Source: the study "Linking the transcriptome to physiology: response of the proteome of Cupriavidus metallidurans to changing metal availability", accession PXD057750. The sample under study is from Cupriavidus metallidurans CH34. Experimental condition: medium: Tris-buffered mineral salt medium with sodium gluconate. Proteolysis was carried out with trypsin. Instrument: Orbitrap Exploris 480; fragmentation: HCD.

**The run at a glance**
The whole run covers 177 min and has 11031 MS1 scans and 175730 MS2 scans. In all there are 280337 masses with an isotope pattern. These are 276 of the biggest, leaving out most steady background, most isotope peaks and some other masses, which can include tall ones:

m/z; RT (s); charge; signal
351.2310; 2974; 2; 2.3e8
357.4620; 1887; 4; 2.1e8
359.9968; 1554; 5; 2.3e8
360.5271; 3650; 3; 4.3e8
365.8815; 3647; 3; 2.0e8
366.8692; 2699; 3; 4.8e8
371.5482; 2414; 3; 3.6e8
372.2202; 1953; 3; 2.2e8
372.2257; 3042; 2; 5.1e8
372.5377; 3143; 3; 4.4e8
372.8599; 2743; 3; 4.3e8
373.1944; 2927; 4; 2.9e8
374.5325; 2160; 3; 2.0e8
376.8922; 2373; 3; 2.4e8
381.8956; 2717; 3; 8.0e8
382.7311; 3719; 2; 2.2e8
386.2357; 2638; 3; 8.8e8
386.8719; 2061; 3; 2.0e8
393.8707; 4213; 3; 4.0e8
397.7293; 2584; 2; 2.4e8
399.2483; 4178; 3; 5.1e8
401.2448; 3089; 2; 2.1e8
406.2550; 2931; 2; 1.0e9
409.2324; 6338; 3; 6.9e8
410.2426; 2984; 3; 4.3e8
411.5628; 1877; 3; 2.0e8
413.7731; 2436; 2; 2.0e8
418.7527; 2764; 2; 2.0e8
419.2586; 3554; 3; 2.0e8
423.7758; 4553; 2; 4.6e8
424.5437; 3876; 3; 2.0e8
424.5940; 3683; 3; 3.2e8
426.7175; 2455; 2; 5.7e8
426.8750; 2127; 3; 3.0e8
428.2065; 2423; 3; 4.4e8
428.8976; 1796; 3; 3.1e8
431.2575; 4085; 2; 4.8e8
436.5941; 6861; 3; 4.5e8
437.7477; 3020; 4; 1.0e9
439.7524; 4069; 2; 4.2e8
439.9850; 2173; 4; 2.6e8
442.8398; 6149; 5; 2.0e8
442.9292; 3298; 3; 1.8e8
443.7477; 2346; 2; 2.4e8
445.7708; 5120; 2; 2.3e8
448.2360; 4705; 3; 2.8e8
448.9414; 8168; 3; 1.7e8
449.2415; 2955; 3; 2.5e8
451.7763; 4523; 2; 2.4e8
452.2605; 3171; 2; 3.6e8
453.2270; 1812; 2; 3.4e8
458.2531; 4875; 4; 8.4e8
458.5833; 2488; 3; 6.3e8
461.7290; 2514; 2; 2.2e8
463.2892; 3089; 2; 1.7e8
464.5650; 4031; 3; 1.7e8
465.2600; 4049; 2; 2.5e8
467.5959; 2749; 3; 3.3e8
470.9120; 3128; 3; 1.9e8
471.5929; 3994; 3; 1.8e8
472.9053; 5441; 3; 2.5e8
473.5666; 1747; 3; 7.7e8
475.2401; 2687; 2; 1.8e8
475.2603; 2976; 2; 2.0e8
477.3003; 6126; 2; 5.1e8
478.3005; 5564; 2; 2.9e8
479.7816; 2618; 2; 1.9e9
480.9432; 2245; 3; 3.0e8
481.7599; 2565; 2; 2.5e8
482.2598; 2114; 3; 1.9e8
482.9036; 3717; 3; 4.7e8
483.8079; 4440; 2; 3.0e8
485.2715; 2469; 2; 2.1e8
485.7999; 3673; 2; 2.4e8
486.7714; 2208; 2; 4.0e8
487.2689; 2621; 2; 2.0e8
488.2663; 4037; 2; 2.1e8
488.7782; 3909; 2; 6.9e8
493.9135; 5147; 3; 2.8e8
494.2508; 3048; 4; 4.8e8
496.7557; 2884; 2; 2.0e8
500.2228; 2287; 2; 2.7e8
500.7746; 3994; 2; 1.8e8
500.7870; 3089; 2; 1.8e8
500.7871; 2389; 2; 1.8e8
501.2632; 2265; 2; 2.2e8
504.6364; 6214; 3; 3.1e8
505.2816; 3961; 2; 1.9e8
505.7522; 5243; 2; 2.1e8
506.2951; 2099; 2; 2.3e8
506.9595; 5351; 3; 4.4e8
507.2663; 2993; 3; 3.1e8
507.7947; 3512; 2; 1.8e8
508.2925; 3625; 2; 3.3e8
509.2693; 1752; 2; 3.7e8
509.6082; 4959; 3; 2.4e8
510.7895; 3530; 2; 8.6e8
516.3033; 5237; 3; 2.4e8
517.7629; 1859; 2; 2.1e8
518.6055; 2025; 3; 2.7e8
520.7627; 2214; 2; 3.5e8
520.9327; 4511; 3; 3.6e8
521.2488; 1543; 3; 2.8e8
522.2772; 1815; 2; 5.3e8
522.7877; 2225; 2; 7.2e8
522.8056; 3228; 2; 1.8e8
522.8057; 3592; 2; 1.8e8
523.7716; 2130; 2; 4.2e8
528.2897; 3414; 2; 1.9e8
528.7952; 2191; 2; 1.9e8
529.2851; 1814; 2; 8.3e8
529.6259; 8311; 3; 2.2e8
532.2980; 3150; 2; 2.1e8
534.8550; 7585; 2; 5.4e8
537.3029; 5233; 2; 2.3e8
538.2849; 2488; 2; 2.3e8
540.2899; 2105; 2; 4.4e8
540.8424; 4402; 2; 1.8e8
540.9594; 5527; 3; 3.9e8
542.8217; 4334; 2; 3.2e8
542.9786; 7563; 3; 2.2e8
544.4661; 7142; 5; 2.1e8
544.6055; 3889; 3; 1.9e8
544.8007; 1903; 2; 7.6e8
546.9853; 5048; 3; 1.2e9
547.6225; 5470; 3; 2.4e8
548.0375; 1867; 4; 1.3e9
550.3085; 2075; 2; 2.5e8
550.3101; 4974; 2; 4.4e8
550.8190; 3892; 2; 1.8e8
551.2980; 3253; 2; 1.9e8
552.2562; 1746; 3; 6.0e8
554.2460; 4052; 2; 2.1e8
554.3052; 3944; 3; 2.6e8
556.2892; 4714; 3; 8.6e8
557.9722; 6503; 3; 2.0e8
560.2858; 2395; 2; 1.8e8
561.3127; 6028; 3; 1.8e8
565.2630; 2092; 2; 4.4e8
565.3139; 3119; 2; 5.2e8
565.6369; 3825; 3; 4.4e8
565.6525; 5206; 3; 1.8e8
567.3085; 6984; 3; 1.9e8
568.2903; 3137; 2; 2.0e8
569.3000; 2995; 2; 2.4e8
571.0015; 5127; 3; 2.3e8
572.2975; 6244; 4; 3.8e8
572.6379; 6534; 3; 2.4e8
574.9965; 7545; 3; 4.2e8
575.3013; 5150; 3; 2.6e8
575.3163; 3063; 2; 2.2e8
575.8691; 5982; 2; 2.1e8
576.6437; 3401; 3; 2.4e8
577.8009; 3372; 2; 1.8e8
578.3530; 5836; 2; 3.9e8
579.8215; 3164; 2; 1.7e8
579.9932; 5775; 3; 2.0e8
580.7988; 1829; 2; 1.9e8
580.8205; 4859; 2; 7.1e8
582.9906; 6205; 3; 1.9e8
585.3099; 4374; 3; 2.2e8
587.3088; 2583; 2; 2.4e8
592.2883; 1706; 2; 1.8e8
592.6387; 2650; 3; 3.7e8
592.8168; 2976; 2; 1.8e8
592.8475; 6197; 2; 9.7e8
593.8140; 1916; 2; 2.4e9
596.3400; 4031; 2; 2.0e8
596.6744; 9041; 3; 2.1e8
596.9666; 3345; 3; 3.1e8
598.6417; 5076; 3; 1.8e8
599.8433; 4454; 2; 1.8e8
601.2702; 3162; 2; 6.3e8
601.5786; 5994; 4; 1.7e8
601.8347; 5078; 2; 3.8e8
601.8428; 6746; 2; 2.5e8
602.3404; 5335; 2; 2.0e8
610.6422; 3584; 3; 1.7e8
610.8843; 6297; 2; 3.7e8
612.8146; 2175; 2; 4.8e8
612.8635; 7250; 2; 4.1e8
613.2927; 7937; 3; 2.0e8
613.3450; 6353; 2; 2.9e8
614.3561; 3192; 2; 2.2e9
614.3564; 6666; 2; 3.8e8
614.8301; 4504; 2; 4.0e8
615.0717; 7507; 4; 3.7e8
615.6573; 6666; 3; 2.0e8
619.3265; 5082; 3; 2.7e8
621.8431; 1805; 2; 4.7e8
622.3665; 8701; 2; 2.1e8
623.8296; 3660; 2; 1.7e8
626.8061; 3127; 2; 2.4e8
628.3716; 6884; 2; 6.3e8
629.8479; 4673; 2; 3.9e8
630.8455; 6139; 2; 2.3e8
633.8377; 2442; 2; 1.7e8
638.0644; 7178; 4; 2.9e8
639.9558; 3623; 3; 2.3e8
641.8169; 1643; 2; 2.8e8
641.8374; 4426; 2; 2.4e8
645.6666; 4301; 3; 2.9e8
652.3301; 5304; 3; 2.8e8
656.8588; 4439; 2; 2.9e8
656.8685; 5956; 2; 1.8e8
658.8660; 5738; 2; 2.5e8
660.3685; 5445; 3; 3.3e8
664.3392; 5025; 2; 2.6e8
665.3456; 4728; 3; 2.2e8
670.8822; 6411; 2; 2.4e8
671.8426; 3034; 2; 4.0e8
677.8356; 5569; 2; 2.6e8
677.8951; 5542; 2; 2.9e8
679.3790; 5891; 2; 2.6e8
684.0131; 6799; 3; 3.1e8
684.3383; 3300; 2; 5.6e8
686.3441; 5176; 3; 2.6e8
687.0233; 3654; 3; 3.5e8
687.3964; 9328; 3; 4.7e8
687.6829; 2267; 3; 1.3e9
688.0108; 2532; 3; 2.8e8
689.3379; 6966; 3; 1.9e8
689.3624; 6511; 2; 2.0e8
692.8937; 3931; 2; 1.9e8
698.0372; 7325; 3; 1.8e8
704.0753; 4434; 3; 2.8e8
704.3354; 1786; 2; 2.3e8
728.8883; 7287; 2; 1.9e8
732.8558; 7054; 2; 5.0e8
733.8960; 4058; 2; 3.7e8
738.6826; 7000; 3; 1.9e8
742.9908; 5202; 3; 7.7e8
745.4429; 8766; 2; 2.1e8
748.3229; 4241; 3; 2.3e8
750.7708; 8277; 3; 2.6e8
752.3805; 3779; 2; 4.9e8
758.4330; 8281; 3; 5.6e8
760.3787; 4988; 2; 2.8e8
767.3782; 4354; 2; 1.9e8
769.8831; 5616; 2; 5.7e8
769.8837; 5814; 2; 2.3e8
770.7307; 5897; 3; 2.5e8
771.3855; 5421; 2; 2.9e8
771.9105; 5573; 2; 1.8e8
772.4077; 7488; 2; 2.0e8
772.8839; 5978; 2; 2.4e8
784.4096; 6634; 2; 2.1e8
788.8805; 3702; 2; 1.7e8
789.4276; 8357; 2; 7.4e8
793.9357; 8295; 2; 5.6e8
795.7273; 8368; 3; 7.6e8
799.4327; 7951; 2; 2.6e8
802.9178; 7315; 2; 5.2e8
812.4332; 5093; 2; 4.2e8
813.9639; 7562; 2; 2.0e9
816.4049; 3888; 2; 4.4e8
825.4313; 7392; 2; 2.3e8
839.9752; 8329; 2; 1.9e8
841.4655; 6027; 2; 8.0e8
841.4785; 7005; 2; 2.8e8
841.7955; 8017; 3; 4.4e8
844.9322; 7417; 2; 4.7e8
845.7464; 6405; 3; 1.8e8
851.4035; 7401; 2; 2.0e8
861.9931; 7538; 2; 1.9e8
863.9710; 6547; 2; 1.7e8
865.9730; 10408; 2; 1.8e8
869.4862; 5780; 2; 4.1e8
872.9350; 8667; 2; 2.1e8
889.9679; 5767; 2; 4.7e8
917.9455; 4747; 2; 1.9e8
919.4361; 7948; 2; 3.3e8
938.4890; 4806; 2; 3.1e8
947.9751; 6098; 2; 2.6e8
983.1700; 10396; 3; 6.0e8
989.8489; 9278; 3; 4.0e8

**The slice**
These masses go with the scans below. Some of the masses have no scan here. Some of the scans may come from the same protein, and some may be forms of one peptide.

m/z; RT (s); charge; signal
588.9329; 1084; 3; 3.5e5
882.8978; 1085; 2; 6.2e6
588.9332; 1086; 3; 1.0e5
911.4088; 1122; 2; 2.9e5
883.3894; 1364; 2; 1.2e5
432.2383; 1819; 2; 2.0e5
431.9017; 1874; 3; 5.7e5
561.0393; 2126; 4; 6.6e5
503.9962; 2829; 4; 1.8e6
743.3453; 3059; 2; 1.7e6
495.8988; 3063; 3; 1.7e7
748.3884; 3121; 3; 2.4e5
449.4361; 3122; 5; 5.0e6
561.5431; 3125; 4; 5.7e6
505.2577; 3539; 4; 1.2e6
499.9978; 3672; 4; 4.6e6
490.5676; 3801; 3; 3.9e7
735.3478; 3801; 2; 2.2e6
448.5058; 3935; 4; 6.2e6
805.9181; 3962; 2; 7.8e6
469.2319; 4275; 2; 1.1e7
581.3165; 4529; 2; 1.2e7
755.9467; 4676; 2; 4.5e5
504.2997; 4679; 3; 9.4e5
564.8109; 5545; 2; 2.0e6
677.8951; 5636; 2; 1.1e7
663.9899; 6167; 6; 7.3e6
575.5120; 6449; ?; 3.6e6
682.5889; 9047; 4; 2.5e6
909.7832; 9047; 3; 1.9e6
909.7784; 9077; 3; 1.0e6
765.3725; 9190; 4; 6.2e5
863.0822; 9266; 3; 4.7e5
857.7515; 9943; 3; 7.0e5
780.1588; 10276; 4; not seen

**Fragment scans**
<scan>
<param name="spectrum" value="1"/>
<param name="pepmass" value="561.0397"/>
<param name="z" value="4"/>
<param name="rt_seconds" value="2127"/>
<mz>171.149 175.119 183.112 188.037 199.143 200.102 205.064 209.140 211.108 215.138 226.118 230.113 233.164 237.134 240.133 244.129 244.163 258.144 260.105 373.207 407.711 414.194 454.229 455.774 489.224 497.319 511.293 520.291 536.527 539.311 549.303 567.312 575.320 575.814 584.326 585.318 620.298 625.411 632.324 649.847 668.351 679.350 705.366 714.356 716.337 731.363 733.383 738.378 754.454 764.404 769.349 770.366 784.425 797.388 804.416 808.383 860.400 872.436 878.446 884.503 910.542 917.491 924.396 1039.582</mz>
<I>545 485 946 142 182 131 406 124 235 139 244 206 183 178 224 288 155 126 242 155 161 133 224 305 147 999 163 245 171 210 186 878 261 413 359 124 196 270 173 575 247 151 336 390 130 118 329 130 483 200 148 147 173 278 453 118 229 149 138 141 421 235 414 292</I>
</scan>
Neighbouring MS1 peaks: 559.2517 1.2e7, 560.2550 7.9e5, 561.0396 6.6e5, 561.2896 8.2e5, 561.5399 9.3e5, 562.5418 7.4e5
Peptide candidates:
1) [Glu->pyro-Glu]-EVDKIM[Oxidation]TQMQEGVEKPRPK	leaning, 65%
2) other	doubtful, 35%
From: Transcription termination/antitermination protein NusG (nusG, Q1LI15), if the peptide is right
Annotation: 244.16 (y2), 497.32 (y4), 625.41 (y5), 209.14 (y5^3), 754.45 (y6), 910.54 (y8), 455.77 (y8^2), 1039.58 (y9), 520.29 (y9^2), 584.33 (y10^2), 649.85 (y11^2), 764.40 (y13^2), 211.11 (b2), 454.23 (b4), 567.31 (b5), 714.36 (b6), 511.29 (y9-H2O^2), 575.32 (y10-H2O^2), 575.81 (y10-NH3^2), 705.37 (y12-NH3^2), 549.30 (b5-H2O), 797.39 (b7-H2O), 183.11 (a2), 230.11 (internal TQ), 240.13 (internal EK-H2O), 244.13 (internal DK), 258.14 (internal EK), 260.11 (internal QM), 414.19 (internal QEGV)

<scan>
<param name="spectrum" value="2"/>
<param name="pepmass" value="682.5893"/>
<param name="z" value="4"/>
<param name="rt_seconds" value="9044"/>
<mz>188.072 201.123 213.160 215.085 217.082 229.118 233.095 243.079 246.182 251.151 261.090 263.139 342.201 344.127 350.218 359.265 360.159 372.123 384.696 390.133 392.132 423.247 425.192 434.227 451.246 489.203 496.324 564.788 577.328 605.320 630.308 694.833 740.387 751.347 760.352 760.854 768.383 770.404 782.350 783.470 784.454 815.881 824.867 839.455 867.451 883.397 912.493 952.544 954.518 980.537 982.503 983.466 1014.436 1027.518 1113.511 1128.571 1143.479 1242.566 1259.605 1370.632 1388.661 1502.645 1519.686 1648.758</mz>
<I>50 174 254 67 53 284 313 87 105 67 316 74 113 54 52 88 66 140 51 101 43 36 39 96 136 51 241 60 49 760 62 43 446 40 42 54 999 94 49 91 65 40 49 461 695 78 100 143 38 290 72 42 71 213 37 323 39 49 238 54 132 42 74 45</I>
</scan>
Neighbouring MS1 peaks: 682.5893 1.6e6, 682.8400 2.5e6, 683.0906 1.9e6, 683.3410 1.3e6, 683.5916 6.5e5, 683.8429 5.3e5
Peptide candidates:
1) RFFPGYVLVEMEMTDETWHLVK	confident, 99%
From: Transcription termination/antitermination protein NusG (nusG, Q1LI15)
Annotation: 246.18 (y2), 359.27 (y3), 496.32 (y4), 912.49 (y7), 1027.52 (y8), 1128.57 (y9), 564.79 (y9^2), 1259.61 (y10), 630.31 (y10^2), 1388.66 (y11), 694.83 (y11^2), 1519.69 (y12), 760.35 (y12^2), 1648.76 (y13), 824.87 (y13^2), 451.25 (b3), 605.32 (b5), 768.38 (b6), 384.70 (b6^2), 867.45 (b7), 434.23 (b7^2), 980.54 (b8), 1242.57 (y10-NH3), 1370.63 (y11-H2O), 1502.65 (y12-NH3), 751.35 (b6-NH3), 423.25 (a3), 577.33 (a5), 740.39 (a6), 839.46 (a7), 952.54 (a8), 201.12 (internal VE-CO), 213.16 (internal VL), 215.09 (internal MT-H2O), 217.08 (internal TD), 229.12 (internal VE), 233.10 (internal MT), 243.08 (internal EM-H2O), 251.15 (internal HL), 261.09 (internal EM), 263.14 (internal YV), 342.20 (internal LVE), 350.22 (internal HLV), 360.16 (internal VEM), 372.12 (internal EME-H2O), 390.13 (internal EME), 392.13 (internal MEM), 425.19 (internal TWH), 489.20 (internal VEME), 760.85 (y12^2 iso1)

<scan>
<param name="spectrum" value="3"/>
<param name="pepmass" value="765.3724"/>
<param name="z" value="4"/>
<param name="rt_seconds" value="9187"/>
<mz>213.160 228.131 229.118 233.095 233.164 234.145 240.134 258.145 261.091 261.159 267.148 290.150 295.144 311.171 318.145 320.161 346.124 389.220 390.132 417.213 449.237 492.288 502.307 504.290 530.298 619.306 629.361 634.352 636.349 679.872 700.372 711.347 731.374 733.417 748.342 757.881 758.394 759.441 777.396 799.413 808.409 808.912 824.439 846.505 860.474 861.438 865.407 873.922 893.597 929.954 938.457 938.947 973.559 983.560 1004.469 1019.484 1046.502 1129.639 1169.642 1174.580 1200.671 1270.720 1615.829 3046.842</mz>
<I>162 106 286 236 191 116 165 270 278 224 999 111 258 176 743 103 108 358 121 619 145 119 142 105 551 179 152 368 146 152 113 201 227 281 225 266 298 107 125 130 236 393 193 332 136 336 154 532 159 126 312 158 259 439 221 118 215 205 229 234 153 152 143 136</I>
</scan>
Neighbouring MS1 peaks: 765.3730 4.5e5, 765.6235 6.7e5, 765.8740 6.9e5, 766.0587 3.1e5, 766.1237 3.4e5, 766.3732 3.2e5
Peptide candidates:
1) FFPGYVLVEMEMTDETWHLVK[Carbamidomethyl]NTSK	fairly confident, 90%
From: Transcription termination/antitermination protein NusG (nusG, Q1LI15)
Annotation: 234.15 (y2), 449.24 (y4), 634.35 (y5), 733.42 (y6), 846.51 (y7), 983.56 (y8), 492.29 (y8^2), 1169.64 (y9), 700.37 (y11^2), 757.88 (y12^2), 1615.83 (y13), 808.41 (y13^2), 873.92 (y14^2), 938.46 (y15^2), 1174.58 (y19^2), 295.14 (b2), 711.35 (b6), 824.44 (b7), 799.41 (y13-H2O^2), 865.41 (y14-NH3^2), 929.95 (y15-NH3^2), 267.15 (a2), 318.15 (internal PGY), 320.16 (internal GYV), 346.12 (internal TDE), 390.13 (internal EME), 417.21 (internal PGYV), 530.30 (internal PGYVL), 808.91 (y13^2 iso1)

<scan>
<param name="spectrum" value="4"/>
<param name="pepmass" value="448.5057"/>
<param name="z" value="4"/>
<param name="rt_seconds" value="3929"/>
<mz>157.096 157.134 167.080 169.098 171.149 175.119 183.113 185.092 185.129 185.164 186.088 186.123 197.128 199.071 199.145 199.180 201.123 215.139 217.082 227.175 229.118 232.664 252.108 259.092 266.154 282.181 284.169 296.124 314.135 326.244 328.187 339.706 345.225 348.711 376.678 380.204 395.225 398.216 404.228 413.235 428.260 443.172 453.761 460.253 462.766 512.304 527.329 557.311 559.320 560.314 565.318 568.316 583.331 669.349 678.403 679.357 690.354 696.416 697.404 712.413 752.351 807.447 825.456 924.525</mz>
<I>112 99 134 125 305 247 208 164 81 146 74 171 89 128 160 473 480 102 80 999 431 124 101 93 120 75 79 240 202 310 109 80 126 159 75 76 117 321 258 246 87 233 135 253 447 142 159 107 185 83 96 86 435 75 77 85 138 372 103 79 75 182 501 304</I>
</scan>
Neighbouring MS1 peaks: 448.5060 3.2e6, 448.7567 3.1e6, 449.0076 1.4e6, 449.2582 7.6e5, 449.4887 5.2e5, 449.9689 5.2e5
Peptide candidates:
1) ILVPSEEVVEIK[Carbamidomethyl]GGHK	leaning, 75%
2) other	doubtful, 25%
From: Transcription termination/antitermination protein NusG (nusG, Q1LI15), if the peptide is right
Annotation: 284.17 (y2), 398.22 (y4), 583.33 (y5), 696.42 (y6), 348.71 (y6^2), 825.46 (y7), 413.24 (y7^2), 924.53 (y8), 462.77 (y8^2), 512.30 (y9^2), 227.18 (b2), 326.24 (b3), 697.40 (b12^2), 380.20 (y4-H2O), 807.45 (y7-H2O), 404.23 (y7-H2O^2), 453.76 (y8-H2O^2), 568.32 (y10-NH3^2), 199.18 (a2), 157.10 (internal PS-CO), 167.08 (internal PS-H2O), 171.15 (internal VV-CO), 185.09 (internal PS), 197.13 (internal VP), 199.07 (internal SE-H2O), 199.15 (internal VV), 201.12 (internal EV-CO), 217.08 (internal SE), 229.12 (internal EV), 252.11 (internal GGH), 259.09 (internal EE), 296.12 (internal PSE-H2O), 314.14 (internal PSE), 328.19 (internal EVV)

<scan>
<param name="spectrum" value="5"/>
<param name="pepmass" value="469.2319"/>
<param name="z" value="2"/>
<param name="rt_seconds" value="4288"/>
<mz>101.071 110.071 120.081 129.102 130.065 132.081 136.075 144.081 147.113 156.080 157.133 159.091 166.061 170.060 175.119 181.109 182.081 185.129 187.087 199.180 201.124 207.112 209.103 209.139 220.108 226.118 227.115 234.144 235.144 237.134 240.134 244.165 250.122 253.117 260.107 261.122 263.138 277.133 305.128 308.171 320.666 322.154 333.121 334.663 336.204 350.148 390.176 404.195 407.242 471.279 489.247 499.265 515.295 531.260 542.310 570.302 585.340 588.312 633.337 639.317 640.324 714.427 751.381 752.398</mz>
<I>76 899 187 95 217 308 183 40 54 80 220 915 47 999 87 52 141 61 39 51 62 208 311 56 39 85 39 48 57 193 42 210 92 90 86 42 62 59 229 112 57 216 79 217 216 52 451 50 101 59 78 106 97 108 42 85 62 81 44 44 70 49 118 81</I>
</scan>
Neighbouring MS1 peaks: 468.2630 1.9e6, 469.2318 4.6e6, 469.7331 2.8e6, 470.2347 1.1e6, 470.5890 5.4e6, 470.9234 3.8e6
Peptide candidates:
1) WYVVHAY	fairly confident, 95%
From: Transcription termination/antitermination protein NusG (nusG, Q1LI15)
Annotation: 182.08 (y1), 253.12 (y2), 390.18 (y3), 489.25 (y4), 588.31 (y5), 751.38 (y6), 350.15 (b2), 322.15 (a2), 308.17 (internal VHA), 336.20 (internal VVH), 499.27 (internal YVVH), 110.07 (Imm-H), 136.08 (Imm-Y), 159.09 (Imm-W)

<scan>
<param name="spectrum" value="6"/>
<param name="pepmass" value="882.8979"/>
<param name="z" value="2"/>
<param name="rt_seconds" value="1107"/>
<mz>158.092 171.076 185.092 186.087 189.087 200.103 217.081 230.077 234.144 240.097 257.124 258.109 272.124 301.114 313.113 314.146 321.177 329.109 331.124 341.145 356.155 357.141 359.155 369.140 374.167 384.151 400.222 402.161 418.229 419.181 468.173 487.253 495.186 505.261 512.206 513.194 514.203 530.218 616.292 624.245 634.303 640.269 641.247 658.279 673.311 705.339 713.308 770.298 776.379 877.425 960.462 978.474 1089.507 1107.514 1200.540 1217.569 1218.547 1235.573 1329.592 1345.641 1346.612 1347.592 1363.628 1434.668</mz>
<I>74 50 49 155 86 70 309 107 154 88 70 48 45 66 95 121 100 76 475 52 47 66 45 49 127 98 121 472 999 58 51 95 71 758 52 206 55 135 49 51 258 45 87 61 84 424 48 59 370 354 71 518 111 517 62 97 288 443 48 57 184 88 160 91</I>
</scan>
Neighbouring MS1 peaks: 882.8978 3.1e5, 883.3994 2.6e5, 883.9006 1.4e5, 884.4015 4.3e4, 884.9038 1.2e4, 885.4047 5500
Peptide candidates:
1) TDNAQQETTAAESPSSK	confident, 99%
From: Transcription termination/antitermination protein NusG (nusG, Q1LI15)
Annotation: 234.14 (y2), 321.18 (y3), 418.23 (y4), 505.26 (y5), 634.30 (y6), 705.34 (y7), 776.38 (y8), 877.43 (y9), 978.47 (y10), 1107.51 (y11), 1235.57 (y12), 1363.63 (y13), 1434.67 (y14), 217.08 (b2), 331.12 (b3), 402.16 (b4), 530.22 (b5), 658.28 (b6), 400.22 (y4-H2O), 487.25 (y5-H2O), 616.29 (y6-H2O), 960.46 (y10-H2O), 1089.51 (y11-H2O), 1217.57 (y12-H2O), 1218.55 (y12-NH3), 1346.61 (y13-NH3), 673.31 (y13-H2O^2), 313.11 (b3-H2O), 384.15 (b4-H2O), 512.21 (b5-H2O), 513.19 (b5-NH3), 640.27 (b6-H2O), 641.25 (b6-NH3), 770.30 (b7-NH3), 189.09 (a2), 374.17 (a4), 158.09 (internal NA-CO), 185.09 (internal SP), 186.09 (internal NA), 200.10 (internal AQ), 230.08 (internal DN), 240.10 (internal QE-H2O), 257.12 (internal QQ), 258.11 (internal QE), 272.12 (internal AAE), 301.11 (internal DNA), 314.15 (internal NAQ), 341.15 (internal QET-H2O), 359.16 (internal QET)

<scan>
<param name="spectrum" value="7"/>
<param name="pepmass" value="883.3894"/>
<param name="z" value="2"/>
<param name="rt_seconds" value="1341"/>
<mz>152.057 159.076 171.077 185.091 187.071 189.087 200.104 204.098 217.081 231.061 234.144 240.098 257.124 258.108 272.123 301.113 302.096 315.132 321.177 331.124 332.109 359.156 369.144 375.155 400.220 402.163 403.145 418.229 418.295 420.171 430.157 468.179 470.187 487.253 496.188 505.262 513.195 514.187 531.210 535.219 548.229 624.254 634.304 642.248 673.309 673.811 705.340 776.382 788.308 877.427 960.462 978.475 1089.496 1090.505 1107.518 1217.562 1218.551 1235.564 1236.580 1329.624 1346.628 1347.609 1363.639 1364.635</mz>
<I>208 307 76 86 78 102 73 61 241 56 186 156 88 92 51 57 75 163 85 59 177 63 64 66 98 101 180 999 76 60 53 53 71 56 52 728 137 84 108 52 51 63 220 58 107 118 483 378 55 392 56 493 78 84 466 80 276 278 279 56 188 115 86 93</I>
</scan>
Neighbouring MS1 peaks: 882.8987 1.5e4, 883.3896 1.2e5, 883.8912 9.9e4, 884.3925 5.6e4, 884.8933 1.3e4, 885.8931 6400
Against scan 6, the neutral mass is about 0.98 Da heavier. Recurring here: that scan's y6, y7, y8, y9, y10, y11, y12 and y13. Moved by the same mass: scan 6's b3 to 332.11, b4 to 403.15, b5 to 531.21.
Peptide candidates:
1) TDN[Deamidated]AQQETTAAESPSSK	confident, 98%
From: Transcription termination/antitermination protein NusG (nusG, Q1LI15)
Annotation: 234.14 (y2), 321.18 (y3), 418.23 (y4), 505.26 (y5), 634.30 (y6), 705.34 (y7), 776.38 (y8), 877.43 (y9), 978.48 (y10), 1107.52 (y11), 1235.56 (y12), 1363.64 (y13), 217.08 (b2), 332.11 (b3), 403.15 (b4), 531.21 (b5), 788.31 (b7), 400.22 (y4-H2O), 487.25 (y5-H2O), 960.46 (y10-H2O), 1089.50 (y11-H2O), 1217.56 (y12-H2O), 1218.55 (y12-NH3), 673.31 (y13-H2O^2), 673.81 (y13-NH3^2), 513.20 (b5-H2O), 189.09 (a2), 159.08 (internal N[Deamidated]A-CO), 185.09 (internal SP), 187.07 (internal N[Deamidated]A), 200.10 (internal AQ), 231.06 (internal DN[Deamidated]), 240.10 (internal QE-H2O), 257.12 (internal QQ), 258.11 (internal QE), 272.12 (internal AAE), 302.10 (internal DN[Deamidated]A), 315.13 (internal N[Deamidated]AQ), 359.16 (internal QET), 430.16 (internal DN[Deamidated]AQ), 1090.51 (y11-H2O iso1), 1364.64 (y13 iso1)

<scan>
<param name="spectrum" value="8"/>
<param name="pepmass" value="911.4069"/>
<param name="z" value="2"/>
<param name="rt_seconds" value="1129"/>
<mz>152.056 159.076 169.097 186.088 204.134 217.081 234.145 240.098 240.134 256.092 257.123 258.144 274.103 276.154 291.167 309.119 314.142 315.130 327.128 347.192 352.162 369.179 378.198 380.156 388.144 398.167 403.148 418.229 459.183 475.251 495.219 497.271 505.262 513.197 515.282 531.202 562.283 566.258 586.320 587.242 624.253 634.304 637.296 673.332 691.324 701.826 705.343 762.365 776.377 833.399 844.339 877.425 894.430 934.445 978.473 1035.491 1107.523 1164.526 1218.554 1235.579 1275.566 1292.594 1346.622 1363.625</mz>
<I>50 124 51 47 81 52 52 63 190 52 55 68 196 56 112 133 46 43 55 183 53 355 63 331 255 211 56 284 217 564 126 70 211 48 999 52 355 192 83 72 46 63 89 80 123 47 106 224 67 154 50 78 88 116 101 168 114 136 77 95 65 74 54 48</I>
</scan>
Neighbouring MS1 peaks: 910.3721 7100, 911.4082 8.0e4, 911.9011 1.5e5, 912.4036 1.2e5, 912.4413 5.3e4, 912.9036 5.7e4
Compared with scan 6, this peptide measures about 57.02 Da heavier. Recurring here: that scan's y6, y7, y8, y9, y10, y11, y12 and y13. Moved by the same mass: scan 6's b2 to 274.10, b3 to 388.14, b4 to 459.18, b5 to 587.24.
Peptide candidates:
1) [Carbamidomethyl]-TDNAQQETTAAESPSSK	fairly confident, 85%
2) other	doubtful, 15%
From: Transcription termination/antitermination protein NusG (nusG, Q1LI15)
Annotation: 234.15 (y2), 418.23 (y4), 505.26 (y5), 634.30 (y6), 705.34 (y7), 776.38 (y8), 877.43 (y9), 978.47 (y10), 1107.52 (y11), 1235.58 (y12), 1363.63 (y13), 159.08 (b1), 274.10 (b2), 388.14 (b3), 459.18 (b4), 587.24 (b5), 844.34 (b7), 1218.55 (y12-NH3), 256.09 (b2-H2O)

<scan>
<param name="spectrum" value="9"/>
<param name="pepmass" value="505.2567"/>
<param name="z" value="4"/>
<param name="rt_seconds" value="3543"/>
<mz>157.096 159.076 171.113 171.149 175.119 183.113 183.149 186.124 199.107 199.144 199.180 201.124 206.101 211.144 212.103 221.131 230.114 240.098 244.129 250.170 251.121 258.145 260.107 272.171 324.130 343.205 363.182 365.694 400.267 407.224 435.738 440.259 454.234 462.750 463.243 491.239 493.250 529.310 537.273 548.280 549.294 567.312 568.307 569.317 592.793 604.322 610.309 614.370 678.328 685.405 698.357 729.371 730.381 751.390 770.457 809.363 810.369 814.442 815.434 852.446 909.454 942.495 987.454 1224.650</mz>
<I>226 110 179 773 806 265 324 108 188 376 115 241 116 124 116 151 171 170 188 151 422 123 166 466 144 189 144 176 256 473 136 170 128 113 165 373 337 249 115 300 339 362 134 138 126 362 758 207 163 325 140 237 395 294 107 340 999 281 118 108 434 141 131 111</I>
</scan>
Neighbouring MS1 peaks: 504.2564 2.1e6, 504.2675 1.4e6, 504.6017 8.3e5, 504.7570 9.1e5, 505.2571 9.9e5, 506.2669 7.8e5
Peptide candidates:
1) EVDKIMTQMQEGVEKPR	confident, 99%
From: Transcription termination/antitermination protein NusG (nusG, Q1LI15)
Annotation: 175.12 (y1), 272.17 (y2), 400.27 (y3), 529.31 (y4), 685.41 (y6), 343.21 (y6^2), 814.44 (y7), 942.50 (y8), 537.27 (y9^2), 462.75 (y8-H2O^2), 463.24 (y8-NH3^2), 592.79 (y10-NH3^2), 454.23 (b4-H2O), 567.31 (b5-H2O), 698.36 (b6-H2O), 201.12 (a2)

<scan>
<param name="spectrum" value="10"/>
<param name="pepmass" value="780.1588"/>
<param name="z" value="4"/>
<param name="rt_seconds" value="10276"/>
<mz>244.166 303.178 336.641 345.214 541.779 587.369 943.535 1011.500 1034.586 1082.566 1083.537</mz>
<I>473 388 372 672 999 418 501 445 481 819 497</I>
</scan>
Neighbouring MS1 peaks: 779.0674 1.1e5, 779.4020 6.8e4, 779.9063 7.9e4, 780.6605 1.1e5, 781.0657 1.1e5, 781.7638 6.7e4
Peptide candidates:
1) M[Oxidation]TTFRTISKLTLIGVTLAAFGGC[Carbamidomethyl]ADMTPK	tentative, 60%
2) other	tentative, 40%
From: Lipoprotein (osmB, Q1LHM5), if the peptide is right
Annotation: 244.17 (y2), 345.21 (y3), 1082.57 (b9), 541.78 (b9^2)

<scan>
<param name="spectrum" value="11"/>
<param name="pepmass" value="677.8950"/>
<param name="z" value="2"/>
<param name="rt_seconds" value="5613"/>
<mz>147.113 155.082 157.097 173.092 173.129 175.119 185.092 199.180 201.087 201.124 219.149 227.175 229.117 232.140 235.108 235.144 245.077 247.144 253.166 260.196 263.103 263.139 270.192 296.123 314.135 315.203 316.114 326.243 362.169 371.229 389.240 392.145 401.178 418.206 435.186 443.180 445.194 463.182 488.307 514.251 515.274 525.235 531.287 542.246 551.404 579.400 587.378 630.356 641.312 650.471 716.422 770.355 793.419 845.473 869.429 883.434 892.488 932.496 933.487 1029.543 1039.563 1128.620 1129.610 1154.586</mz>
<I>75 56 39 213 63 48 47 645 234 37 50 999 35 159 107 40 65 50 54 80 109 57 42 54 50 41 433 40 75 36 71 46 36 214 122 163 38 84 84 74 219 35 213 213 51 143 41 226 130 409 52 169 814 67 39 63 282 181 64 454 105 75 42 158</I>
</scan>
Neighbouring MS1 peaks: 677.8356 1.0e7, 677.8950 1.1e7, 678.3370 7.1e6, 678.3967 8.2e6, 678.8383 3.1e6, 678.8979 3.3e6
Peptide candidates:
1) ILVPSEEVVEIK	confident, 99%
From: Transcription termination/antitermination protein NusG (nusG, Q1LI15)
Annotation: 147.11 (y1), 260.20 (y2), 389.24 (y3), 488.31 (y4), 587.38 (y5), 716.42 (y6), 845.47 (y7), 932.50 (y8), 1029.54 (y9), 515.27 (y9^2), 1128.62 (y10), 227.18 (b2), 326.24 (b3), 371.23 (y3-H2O), 199.18 (a2), 296.12 (internal PSE-H2O), 314.14 (internal PSE), 443.18 (internal PSEE), 445.19 (internal SEEV), 542.25 (internal PSEEV), 641.31 (internal PSEEVV)
Probable co-eluting peptide: AEDFVYVLGEGR, charge 2, m/z 677.84; its peaks: 175.12 (y1), 201.09 (b2), 232.14 (y2), 316.11 (b3), 418.21 (y4), 463.18 (b4), 531.29 (y5), 630.36 (y6), 793.42 (y7), 892.49 (y8), 1039.56 (y9), 1154.59 (y10)

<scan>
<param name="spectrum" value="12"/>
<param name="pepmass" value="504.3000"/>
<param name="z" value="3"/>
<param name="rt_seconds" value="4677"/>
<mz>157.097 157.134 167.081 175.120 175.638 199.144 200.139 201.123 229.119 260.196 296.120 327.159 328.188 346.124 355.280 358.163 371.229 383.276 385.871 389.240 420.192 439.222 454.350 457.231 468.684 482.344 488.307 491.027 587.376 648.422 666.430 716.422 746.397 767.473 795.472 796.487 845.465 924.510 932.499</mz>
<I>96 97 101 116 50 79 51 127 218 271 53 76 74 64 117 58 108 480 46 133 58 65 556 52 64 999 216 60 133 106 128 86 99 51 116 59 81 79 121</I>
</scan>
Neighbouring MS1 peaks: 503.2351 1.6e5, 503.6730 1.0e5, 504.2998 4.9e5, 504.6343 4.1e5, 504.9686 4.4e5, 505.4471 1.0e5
Relative to scan 11, this peptide measures about 156.10 Da heavier. Shared peaks include scan 11's y2, y3, y4, y5, y6, y7 and y8. Shifted by that mass: scan 11's b2 to 383.28 (b3 here), b3 to 482.34 (b4 here).
Peptide candidates:
1) RILVPSEEVVEIK	confident, 99%
From: Transcription termination/antitermination protein NusG (nusG, Q1LI15)
Annotation: 260.20 (y2), 389.24 (y3), 488.31 (y4), 587.38 (y5), 716.42 (y6), 845.47 (y7), 932.50 (y8), 383.28 (b3), 482.34 (b4), 666.43 (b6), 795.47 (b7), 924.51 (b8), 371.23 (y3-H2O), 648.42 (b6-H2O), 355.28 (a3), 454.35 (a4), 767.47 (a7), 199.14 (internal VV), 201.12 (internal EV-CO), 229.12 (internal EV), 328.19 (internal EVV), 346.12 (internal SEE), 358.16 (internal EEV), 457.23 (internal EEVV)

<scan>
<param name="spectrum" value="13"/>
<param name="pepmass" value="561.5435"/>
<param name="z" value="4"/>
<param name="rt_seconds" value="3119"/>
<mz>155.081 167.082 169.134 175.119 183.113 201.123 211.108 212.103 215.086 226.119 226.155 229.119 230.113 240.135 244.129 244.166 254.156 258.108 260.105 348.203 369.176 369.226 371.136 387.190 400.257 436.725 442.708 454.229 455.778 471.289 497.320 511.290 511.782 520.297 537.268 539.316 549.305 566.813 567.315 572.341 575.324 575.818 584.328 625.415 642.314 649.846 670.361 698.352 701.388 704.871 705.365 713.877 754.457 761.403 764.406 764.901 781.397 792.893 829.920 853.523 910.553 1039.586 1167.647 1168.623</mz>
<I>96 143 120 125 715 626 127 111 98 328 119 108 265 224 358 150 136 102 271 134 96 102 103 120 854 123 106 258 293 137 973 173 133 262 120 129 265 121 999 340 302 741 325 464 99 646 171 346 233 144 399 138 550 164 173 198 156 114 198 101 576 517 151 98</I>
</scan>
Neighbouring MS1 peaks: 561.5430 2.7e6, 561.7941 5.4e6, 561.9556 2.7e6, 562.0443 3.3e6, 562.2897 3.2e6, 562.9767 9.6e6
Relative to scan 9, this peptide measures about 225.15 Da heavier. Shifted by that mass, divided by the ion's charge: scan 9's y2 to 497.32 (y4 here), y3 to 625.42 (y5 here), y4 to 754.46 (y6 here), y6 to 910.55 (y8 here), y6^2 to 455.78 (y8^2 here).
Peptide candidates:
1) EVDKIMTQMQEGVEKPRPK	confident, 99%
From: Transcription termination/antitermination protein NusG (nusG, Q1LI15)
Annotation: 244.17 (y2), 497.32 (y4), 625.42 (y5), 754.46 (y6), 853.52 (y7), 910.55 (y8), 455.78 (y8^2), 1039.59 (y9), 520.30 (y9^2), 1167.65 (y10), 584.33 (y10^2), 649.85 (y11^2), 713.88 (y12^2), 764.41 (y13^2), 829.92 (y14^2), 229.12 (b2), 226.16 (y2-H2O), 511.29 (y9-H2O^2), 511.78 (y9-NH3^2), 575.32 (y10-H2O^2), 575.82 (y10-NH3^2), 704.87 (y12-H2O^2), 211.11 (b2-H2O), 454.23 (b4-H2O), 567.32 (b5-H2O), 698.35 (b6-H2O), 201.12 (a2), 212.10 (internal TQ-H2O), 230.11 (internal TQ), 244.13 (internal DK), 258.11 (internal QE), 260.11 (internal QM), 764.90 (y13^2 iso1)

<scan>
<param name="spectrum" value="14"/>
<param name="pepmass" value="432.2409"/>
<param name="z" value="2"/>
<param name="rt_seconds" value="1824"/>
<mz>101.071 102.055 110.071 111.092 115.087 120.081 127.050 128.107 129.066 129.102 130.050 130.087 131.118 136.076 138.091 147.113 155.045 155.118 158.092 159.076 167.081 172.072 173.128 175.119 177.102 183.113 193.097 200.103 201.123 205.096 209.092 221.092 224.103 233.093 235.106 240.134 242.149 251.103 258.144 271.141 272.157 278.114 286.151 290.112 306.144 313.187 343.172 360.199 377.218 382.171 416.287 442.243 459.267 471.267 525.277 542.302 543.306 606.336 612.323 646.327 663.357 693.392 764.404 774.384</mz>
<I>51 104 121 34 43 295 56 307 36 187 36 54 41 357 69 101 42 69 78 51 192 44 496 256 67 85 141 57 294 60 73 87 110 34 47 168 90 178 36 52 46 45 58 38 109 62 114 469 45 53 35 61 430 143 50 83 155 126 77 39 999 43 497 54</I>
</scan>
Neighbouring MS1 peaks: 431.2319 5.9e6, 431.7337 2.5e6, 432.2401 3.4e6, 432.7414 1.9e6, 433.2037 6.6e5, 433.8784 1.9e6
Peptide candidates:
1) VTGFVGGAR	confident, 99%
From: Transcription termination/antitermination protein NusG (nusG, Q1LI15)
Annotation: 175.12 (y1), 360.20 (y4), 459.27 (y5), 606.34 (y6), 663.36 (y7), 764.40 (y8), 201.12 (b2), 258.14 (b3), 158.09 (y1-NH3), 286.15 (y3-NH3), 343.17 (y4-NH3), 442.24 (y5-NH3), 646.33 (y7-NH3), 183.11 (b2-H2O), 240.13 (b3-H2O), 173.13 (a2), 101.07 (internal GA-CO), 129.07 (internal GA), 159.08 (internal TG), 177.10 (internal GF-CO), 205.10 (internal GF), 306.14 (internal TGF), 120.08 (Imm-F)

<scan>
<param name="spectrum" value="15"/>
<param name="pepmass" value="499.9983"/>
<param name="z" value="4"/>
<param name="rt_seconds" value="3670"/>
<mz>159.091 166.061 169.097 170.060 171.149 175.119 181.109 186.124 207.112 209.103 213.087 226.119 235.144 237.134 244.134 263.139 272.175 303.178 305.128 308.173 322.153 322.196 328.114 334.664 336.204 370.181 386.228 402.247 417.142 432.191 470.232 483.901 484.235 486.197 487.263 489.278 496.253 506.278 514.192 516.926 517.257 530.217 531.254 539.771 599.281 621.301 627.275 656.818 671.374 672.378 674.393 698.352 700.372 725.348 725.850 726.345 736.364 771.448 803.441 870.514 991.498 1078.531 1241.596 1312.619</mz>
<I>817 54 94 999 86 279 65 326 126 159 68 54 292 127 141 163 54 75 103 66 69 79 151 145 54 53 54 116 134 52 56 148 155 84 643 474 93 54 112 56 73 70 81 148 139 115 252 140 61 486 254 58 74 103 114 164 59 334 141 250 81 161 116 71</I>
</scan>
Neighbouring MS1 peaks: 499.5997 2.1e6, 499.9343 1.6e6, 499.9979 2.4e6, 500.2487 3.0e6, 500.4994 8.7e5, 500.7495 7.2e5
Peptide candidates:
1) WYVVHAYSGMEK[Carbamidomethyl]SVQR	leaning, 75%
2) other	doubtful, 25%
From: Transcription termination/antitermination protein NusG (nusG, Q1LI15), if the peptide is right
Annotation: 175.12 (y1), 303.18 (y2), 402.25 (y3), 489.28 (y4), 674.39 (y5), 803.44 (y6), 991.50 (y8), 496.25 (y8^2), 1078.53 (y9), 539.77 (y9^2), 1241.60 (y10), 621.30 (y10^2), 1312.62 (y11), 656.82 (y11^2), 725.35 (y12^2), 483.90 (y12^3), 516.93 (y13^3), 531.25 (y9-NH3^2), 322.15 (a2), 308.17 (internal VHA), 336.20 (internal VVH), 159.09 (Imm-W), 484.24 (y12^3 iso1), 517.26 (y13^3 iso1), 725.85 (y12^2 iso1)

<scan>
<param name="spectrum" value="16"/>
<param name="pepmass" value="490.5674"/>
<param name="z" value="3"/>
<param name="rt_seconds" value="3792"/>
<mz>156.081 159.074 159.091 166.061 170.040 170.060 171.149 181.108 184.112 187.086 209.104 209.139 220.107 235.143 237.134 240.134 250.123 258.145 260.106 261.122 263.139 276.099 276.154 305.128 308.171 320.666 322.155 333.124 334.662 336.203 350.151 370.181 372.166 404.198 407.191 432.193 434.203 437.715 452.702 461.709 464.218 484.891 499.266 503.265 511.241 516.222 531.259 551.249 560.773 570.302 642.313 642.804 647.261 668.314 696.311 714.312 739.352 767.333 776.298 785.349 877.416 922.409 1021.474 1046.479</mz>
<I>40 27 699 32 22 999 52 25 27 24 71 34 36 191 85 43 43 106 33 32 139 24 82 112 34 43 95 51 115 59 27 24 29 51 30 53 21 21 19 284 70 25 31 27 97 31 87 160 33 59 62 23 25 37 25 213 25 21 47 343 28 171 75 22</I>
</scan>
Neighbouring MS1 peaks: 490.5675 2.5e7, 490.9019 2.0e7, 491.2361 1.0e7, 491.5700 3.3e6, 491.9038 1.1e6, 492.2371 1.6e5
Relative to scan 5, the neutral mass is about 532.23 Da heavier. The peaks in common include scan 5's b2. Moved by the same mass: scan 5's y1 to 714.31 (y6 here), y2 to 785.35 (y7 here), y3 to 922.41 (y8 here), y4 to 1021.47 (y9 here).
Peptide candidates:
1) WYVVHAYSGMEK	confident, 99%
From: Transcription termination/antitermination protein NusG (nusG, Q1LI15)
Annotation: 276.15 (y2), 407.19 (y3), 464.22 (y4), 551.25 (y5), 714.31 (y6), 785.35 (y7), 922.41 (y8), 461.71 (y8^2), 1021.47 (y9), 511.24 (y9^2), 560.77 (y10^2), 642.31 (y11^2), 350.15 (b2), 258.15 (y2-H2O), 696.31 (y6-H2O), 767.33 (y7-H2O), 452.70 (y8-H2O^2), 322.16 (a2), 484.89 (parent-NH3^3), 181.11 (internal HA-CO), 209.10 (internal HA), 209.14 (internal VH-CO), 235.14 (internal YV-CO), 237.13 (internal VH), 263.14 (internal YV), 276.10 (internal SGM), 308.17 (internal VHA), 336.20 (internal VVH), 372.17 (internal HAY), 499.27 (internal YVVH), 159.09 (Imm-W)

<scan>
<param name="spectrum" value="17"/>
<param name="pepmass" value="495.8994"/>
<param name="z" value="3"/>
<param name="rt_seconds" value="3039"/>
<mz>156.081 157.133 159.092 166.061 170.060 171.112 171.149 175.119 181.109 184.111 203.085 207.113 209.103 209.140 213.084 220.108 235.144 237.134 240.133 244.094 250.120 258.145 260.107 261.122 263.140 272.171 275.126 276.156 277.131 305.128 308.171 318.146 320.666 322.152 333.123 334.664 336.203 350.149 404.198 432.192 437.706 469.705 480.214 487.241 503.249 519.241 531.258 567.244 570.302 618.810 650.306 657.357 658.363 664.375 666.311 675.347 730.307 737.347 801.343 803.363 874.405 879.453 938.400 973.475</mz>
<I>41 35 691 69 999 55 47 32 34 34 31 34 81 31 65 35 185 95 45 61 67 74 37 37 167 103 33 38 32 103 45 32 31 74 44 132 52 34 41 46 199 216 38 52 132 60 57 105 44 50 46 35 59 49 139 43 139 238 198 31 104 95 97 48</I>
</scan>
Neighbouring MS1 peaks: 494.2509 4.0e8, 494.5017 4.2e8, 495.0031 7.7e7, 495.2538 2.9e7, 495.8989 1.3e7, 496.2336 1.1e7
Compared with scan 16, the neutral mass is about 16.00 Da heavier. The peaks in common include scan 16's b2 and y2. Moved by the same mass: scan 16's y4 to 480.21, y5 to 567.24, y6 to 730.31, y7 to 801.34, y8 to 938.40.
Peptide candidates:
1) WYVVHAYSGM[Oxidation]EK	confident, 99%
From: Transcription termination/antitermination protein NusG (nusG, Q1LI15)
Annotation: 276.16 (y2), 480.21 (y4), 567.24 (y5), 730.31 (y6), 801.34 (y7), 938.40 (y8), 469.71 (y8^2), 519.24 (y9^2), 650.31 (y11^2), 350.15 (b2), 258.15 (y2-H2O), 503.25 (y5-CH4SO), 666.31 (y6-CH4SO), 737.35 (y7-CH4SO), 874.41 (y8-CH4SO), 437.71 (y8-CH4SO^2), 973.48 (y9-CH4SO), 487.24 (y9-CH4SO^2), 322.15 (a2), 308.17 (internal VHA), 336.20 (internal VVH), 159.09 (Imm-W)

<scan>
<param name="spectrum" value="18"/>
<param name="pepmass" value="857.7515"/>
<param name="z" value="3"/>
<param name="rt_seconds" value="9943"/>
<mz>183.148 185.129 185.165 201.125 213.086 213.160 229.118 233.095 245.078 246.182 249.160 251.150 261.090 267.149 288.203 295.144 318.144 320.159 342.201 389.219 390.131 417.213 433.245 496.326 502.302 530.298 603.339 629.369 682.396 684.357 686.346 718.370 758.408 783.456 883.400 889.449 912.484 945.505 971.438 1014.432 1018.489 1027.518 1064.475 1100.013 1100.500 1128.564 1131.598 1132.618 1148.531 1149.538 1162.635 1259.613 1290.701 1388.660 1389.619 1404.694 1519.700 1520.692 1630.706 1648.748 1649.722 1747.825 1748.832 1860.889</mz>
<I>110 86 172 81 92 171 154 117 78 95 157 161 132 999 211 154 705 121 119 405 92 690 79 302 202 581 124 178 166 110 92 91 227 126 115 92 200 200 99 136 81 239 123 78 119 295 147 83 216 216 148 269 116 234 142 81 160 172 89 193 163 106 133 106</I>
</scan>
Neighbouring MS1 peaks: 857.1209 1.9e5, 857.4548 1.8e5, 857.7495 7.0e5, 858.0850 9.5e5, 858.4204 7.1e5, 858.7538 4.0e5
Relative to scan 2, the neutral mass is about 156.10 Da lighter. Shared peaks include that scan's y4, y7, y8, y9, y10, y11, y12 and y13. Moved by the same mass: that scan's b3 to 295.14 (b2 here).
Peptide candidates:
1) FFPGYVLVEMEMTDETWHLVK	confident, 99%
From: Transcription termination/antitermination protein NusG (nusG, Q1LI15)
Annotation: 246.18 (y2), 496.33 (y4), 682.40 (y5), 783.46 (y6), 912.48 (y7), 1027.52 (y8), 1128.56 (y9), 1259.61 (y10), 1388.66 (y11), 1519.70 (y12), 1648.75 (y13), 1747.83 (y14), 1860.89 (y15), 295.14 (b2), 1630.71 (y13-H2O), 267.15 (a2), 318.14 (internal PGY), 320.16 (internal GYV), 342.20 (internal LVE), 390.13 (internal EME), 417.21 (internal PGYV), 433.25 (internal GYVL), 530.30 (internal PGYVL), 629.37 (internal PGYVLV), 1520.69 (y12 iso1), 1748.83 (y14 iso1)
Probable co-eluting peptide: ALDELAALAAQVSNASVNIDLSDLR, charge 3, m/z 857.11; its peaks: 185.13 (b2), 288.20 (y2), 684.36 (b7), 718.37 (y6), 945.51 (y8), 1131.60 (y10)

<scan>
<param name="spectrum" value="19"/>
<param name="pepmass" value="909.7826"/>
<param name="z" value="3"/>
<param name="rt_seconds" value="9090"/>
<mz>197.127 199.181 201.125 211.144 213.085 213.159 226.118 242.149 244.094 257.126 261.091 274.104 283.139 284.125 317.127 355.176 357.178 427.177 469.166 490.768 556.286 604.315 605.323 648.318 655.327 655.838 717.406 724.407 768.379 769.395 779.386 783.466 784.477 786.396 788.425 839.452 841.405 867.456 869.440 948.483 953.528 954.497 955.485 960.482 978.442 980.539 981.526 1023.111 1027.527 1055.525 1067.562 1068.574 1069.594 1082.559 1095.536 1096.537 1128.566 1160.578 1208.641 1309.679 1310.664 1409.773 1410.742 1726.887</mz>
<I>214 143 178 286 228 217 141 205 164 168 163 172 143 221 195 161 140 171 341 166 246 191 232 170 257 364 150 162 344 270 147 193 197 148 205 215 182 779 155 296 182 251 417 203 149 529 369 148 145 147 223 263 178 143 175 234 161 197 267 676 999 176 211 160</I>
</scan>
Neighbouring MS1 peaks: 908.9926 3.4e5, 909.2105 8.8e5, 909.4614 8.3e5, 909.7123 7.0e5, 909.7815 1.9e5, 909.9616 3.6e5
The same neutral mass as scan 2, at another charge. Shared peaks include scan 2's b5, b6, b7, b8, y8 and y9.
Peptide candidates:
1) RFFPGYVLVEMEMTDETWHLVK	fairly confident, 90%
From: Transcription termination/antitermination protein NusG (nusG, Q1LI15)
Annotation: 783.47 (y6), 1027.53 (y8), 1128.57 (y9), 605.32 (b5), 768.38 (b6), 867.46 (b7), 980.54 (b8), 490.77 (b8^2), 1208.64 (b10)
Probable co-eluting peptide: APWAGTAWLILAGDAASQQGC[Carbamidomethyl]VVPMTAANHEALVR, charge 4, m/z 908.96; its peaks: 355.18 (b3), 655.33 (b7), 841.41 (b8), 1309.68 (y12)

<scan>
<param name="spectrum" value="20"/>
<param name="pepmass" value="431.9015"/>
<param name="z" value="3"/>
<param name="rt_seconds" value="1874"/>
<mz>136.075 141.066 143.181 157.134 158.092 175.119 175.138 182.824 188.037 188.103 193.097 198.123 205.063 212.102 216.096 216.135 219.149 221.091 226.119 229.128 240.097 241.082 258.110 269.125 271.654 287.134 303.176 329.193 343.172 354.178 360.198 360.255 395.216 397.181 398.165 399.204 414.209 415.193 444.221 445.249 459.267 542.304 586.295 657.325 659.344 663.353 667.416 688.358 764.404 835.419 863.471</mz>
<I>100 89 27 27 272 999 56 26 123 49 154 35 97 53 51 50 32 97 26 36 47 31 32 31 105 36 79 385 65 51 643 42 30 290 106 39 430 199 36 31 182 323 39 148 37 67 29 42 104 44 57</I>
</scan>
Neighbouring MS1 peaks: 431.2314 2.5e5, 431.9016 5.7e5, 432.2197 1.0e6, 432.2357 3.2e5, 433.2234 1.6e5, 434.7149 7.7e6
Compared with scan 14, this peptide measures about 430.22 Da heavier. Shared peaks include that scan's y1, y4, y5, y7 and y8. Shifted by that mass: that scan's b3 to 688.36 (b7 here).
Peptide candidates:
1) NTSKVTGFVGGAR	confident, 99%
From: Transcription termination/antitermination protein NusG (nusG, Q1LI15)
Annotation: 175.12 (y1), 303.18 (y3), 360.20 (y4), 459.27 (y5), 663.35 (y7), 764.40 (y8), 863.47 (y9), 216.10 (b2), 688.36 (b7), 835.42 (b8), 158.09 (y1-NH3), 229.13 (y2-NH3), 343.17 (y4-NH3), 188.10 (a2), 198.12 (internal SK-H2O), 216.14 (internal SK)

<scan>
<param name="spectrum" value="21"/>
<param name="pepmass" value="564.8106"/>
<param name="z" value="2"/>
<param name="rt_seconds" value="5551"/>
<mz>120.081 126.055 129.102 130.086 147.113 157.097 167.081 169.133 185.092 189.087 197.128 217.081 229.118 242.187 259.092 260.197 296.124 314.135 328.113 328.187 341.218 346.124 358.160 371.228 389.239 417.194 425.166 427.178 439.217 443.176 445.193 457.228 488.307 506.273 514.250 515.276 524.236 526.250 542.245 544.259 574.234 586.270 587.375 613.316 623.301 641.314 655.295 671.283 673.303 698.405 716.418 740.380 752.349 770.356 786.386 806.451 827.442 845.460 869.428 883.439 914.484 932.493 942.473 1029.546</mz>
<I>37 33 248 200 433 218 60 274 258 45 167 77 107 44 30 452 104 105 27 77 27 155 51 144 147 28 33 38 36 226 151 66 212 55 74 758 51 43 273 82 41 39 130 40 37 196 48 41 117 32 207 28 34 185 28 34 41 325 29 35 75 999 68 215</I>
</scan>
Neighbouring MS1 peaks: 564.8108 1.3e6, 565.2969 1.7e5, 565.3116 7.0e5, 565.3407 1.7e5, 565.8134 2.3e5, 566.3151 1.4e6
Against scan 11, the neutral mass is about 226.17 Da lighter. Shared peaks include scan 11's y3, y4, y5, y6, y7, y8, y9 and y9^2.
Peptide candidates:
1) VPSEEVVEIK	confident, 99%
From: Transcription termination/antitermination protein NusG (nusG, Q1LI15)
Annotation: 147.11 (y1), 260.20 (y2), 389.24 (y3), 488.31 (y4), 587.38 (y5), 716.42 (y6), 845.46 (y7), 932.49 (y8), 1029.55 (y9), 515.28 (y9^2), 197.13 (b2), 542.25 (b5), 641.31 (b6), 740.38 (b7), 869.43 (b8), 129.10 (y1-H2O), 130.09 (y1-NH3), 242.19 (y2-H2O), 371.23 (y3-H2O), 698.41 (y6-H2O), 827.44 (y7-H2O), 914.48 (y8-H2O), 506.27 (y9-H2O^2), 524.24 (b5-H2O), 623.30 (b6-H2O), 169.13 (a2), 514.25 (a5), 613.32 (a6), 157.10 (internal PS-CO), 167.08 (internal PS-H2O), 185.09 (internal PS), 189.09 (internal SE-CO), 217.08 (internal SE), 229.12 (internal EV), 259.09 (internal EE), 296.12 (internal PSE-H2O), 314.14 (internal PSE), 328.11 (internal SEE-H2O), 328.19 (internal EVV), 346.12 (internal SEE), 358.16 (internal EEV), 443.18 (internal PSEE), 445.19 (internal SEEV), 457.23 (internal EEVV)

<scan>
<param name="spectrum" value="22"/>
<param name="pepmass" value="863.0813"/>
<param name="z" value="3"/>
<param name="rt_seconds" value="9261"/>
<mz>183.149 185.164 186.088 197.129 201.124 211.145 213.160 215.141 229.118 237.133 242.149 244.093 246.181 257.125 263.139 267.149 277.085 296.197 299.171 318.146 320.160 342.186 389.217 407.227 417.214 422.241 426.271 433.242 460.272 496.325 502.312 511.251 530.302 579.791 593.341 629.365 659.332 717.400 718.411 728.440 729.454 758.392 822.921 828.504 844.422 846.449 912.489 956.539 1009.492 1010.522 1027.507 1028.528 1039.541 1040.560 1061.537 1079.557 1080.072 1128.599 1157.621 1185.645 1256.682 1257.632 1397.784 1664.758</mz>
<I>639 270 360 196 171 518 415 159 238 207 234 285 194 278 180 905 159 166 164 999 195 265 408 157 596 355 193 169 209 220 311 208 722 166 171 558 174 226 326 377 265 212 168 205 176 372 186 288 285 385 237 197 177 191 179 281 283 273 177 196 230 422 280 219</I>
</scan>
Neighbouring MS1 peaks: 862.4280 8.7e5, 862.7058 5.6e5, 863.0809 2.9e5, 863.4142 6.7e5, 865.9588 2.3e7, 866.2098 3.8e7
Peptide candidates:
1) FFPGYVLVEM[Oxidation]EMTDETWHLVK	tentative, 50%
2) FFPGYVLVEMEM[Oxidation]TDETWHLVK	tentative, 40%
From: Transcription termination/antitermination protein NusG (nusG, Q1LI15)
Annotation for the first candidate: 246.18 (y2), 496.33 (y4), 912.49 (y7), 1027.51 (y8), 1664.76 (y13), 1009.49 (y8-H2O), 267.15 (a2)

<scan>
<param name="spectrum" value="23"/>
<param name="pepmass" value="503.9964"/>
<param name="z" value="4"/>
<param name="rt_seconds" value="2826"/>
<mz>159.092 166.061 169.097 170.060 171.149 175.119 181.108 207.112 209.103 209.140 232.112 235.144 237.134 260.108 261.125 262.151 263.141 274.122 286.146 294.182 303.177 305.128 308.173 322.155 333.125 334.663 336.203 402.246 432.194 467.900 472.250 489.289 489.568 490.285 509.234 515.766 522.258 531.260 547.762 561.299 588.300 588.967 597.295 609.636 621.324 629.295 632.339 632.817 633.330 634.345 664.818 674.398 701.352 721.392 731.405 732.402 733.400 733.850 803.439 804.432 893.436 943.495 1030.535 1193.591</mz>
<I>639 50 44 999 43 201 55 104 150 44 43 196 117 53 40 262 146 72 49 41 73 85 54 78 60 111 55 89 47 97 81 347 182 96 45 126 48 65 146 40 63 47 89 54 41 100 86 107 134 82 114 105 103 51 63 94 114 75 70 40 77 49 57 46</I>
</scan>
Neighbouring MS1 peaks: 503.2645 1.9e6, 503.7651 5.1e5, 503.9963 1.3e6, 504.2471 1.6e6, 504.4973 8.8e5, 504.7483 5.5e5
Peptide candidates:
1) WYVVHAYSGM[Oxidation]EK[Carbamidomethyl]SVQR	leaning, 75%
2) other	doubtful, 25%
From: Transcription termination/antitermination protein NusG (nusG, Q1LI15), if the peptide is right
Annotation: 175.12 (y1), 303.18 (y2), 402.25 (y3), 674.40 (y5), 803.44 (y6), 547.76 (y9^2), 629.30 (y10^2), 664.82 (y11^2), 522.26 (y13^3), 609.64 (y15^3), 286.15 (y2-NH3), 472.25 (y4-NH3), 943.50 (y8-CH4SO), 1030.54 (y9-CH4SO), 515.77 (y9-CH4SO^2), 1193.59 (y10-CH4SO), 632.82 (y11-CH4SO^2), 322.16 (a2), 308.17 (internal VHA), 336.20 (internal VVH), 159.09 (Imm-W)

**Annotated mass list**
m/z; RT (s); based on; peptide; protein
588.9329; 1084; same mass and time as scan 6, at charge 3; TDNAQQETTAAESPSSK; nusG
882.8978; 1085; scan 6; TDNAQQETTAAESPSSK; nusG
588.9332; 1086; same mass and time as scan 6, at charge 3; TDNAQQETTAAESPSSK; nusG
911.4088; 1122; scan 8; [Carbamidomethyl]-TDNAQQETTAAESPSSK; nusG
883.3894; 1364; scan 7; TDN[Deamidated]AQQETTAAESPSSK; nusG
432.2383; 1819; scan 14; VTGFVGGAR; nusG
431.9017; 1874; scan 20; NTSKVTGFVGGAR; nusG
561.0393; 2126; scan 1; [Glu->pyro-Glu]-EVDKIM[Oxidation]TQMQEGVEKPRPK (uncertain); nusG, if the peptide is right
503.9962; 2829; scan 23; WYVVHAYSGM[Oxidation]EK[Carbamidomethyl]SVQR (uncertain); nusG, if the peptide is right
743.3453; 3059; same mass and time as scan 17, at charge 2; WYVVHAYSGM[Oxidation]EK; nusG
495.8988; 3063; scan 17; WYVVHAYSGM[Oxidation]EK; nusG
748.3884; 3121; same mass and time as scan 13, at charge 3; EVDKIMTQMQEGVEKPRPK; nusG
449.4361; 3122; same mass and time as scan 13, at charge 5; EVDKIMTQMQEGVEKPRPK; nusG
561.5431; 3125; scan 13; EVDKIMTQMQEGVEKPRPK; nusG
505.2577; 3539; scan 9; EVDKIMTQMQEGVEKPR; nusG
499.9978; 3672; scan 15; WYVVHAYSGMEK[Carbamidomethyl]SVQR (uncertain); nusG, if the peptide is right
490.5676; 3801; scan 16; WYVVHAYSGMEK; nusG
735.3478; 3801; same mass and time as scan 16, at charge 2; WYVVHAYSGMEK; nusG
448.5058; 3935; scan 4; ILVPSEEVVEIK[Carbamidomethyl]GGHK (uncertain); nusG, if the peptide is right
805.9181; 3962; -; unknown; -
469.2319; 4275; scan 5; WYVVHAY; nusG
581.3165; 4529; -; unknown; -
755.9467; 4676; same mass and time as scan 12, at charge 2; RILVPSEEVVEIK; nusG
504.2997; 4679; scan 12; RILVPSEEVVEIK; nusG
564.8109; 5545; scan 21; VPSEEVVEIK; nusG
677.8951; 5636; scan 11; ILVPSEEVVEIK; nusG
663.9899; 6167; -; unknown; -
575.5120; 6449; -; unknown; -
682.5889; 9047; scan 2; RFFPGYVLVEMEMTDETWHLVK; nusG
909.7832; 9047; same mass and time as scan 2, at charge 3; RFFPGYVLVEMEMTDETWHLVK; nusG
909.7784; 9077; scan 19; RFFPGYVLVEMEMTDETWHLVK; nusG
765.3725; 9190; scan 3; FFPGYVLVEMEMTDETWHLVK[Carbamidomethyl]NTSK; nusG
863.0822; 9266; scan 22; FFPGYVLVEM[Oxidation]EMTDETWHLVK (site uncertain); nusG
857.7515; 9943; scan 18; FFPGYVLVEMEMTDETWHLVK; nusG
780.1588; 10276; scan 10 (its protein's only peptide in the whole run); M[Oxidation]TTFRTISKLTLIGVTLAAFGGC[Carbamidomethyl]ADMTPK (uncertain); osmB, if the peptide is right (rests on one peptide)

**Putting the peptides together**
- Scans 2, 3, 5, 6, 7, 8, 9, 11, 12, 13, 14, 16, 17, 18, 19, 20, 21 and 22: 13 peptides of Transcription termination/antitermination protein NusG (nusG, Q1LI15). These scans cover residues 2-18, 21-32, 53-65, 75-109 and 119-137 of its 193 residues. Scans 1, 4, 15 and 23 may belong here too.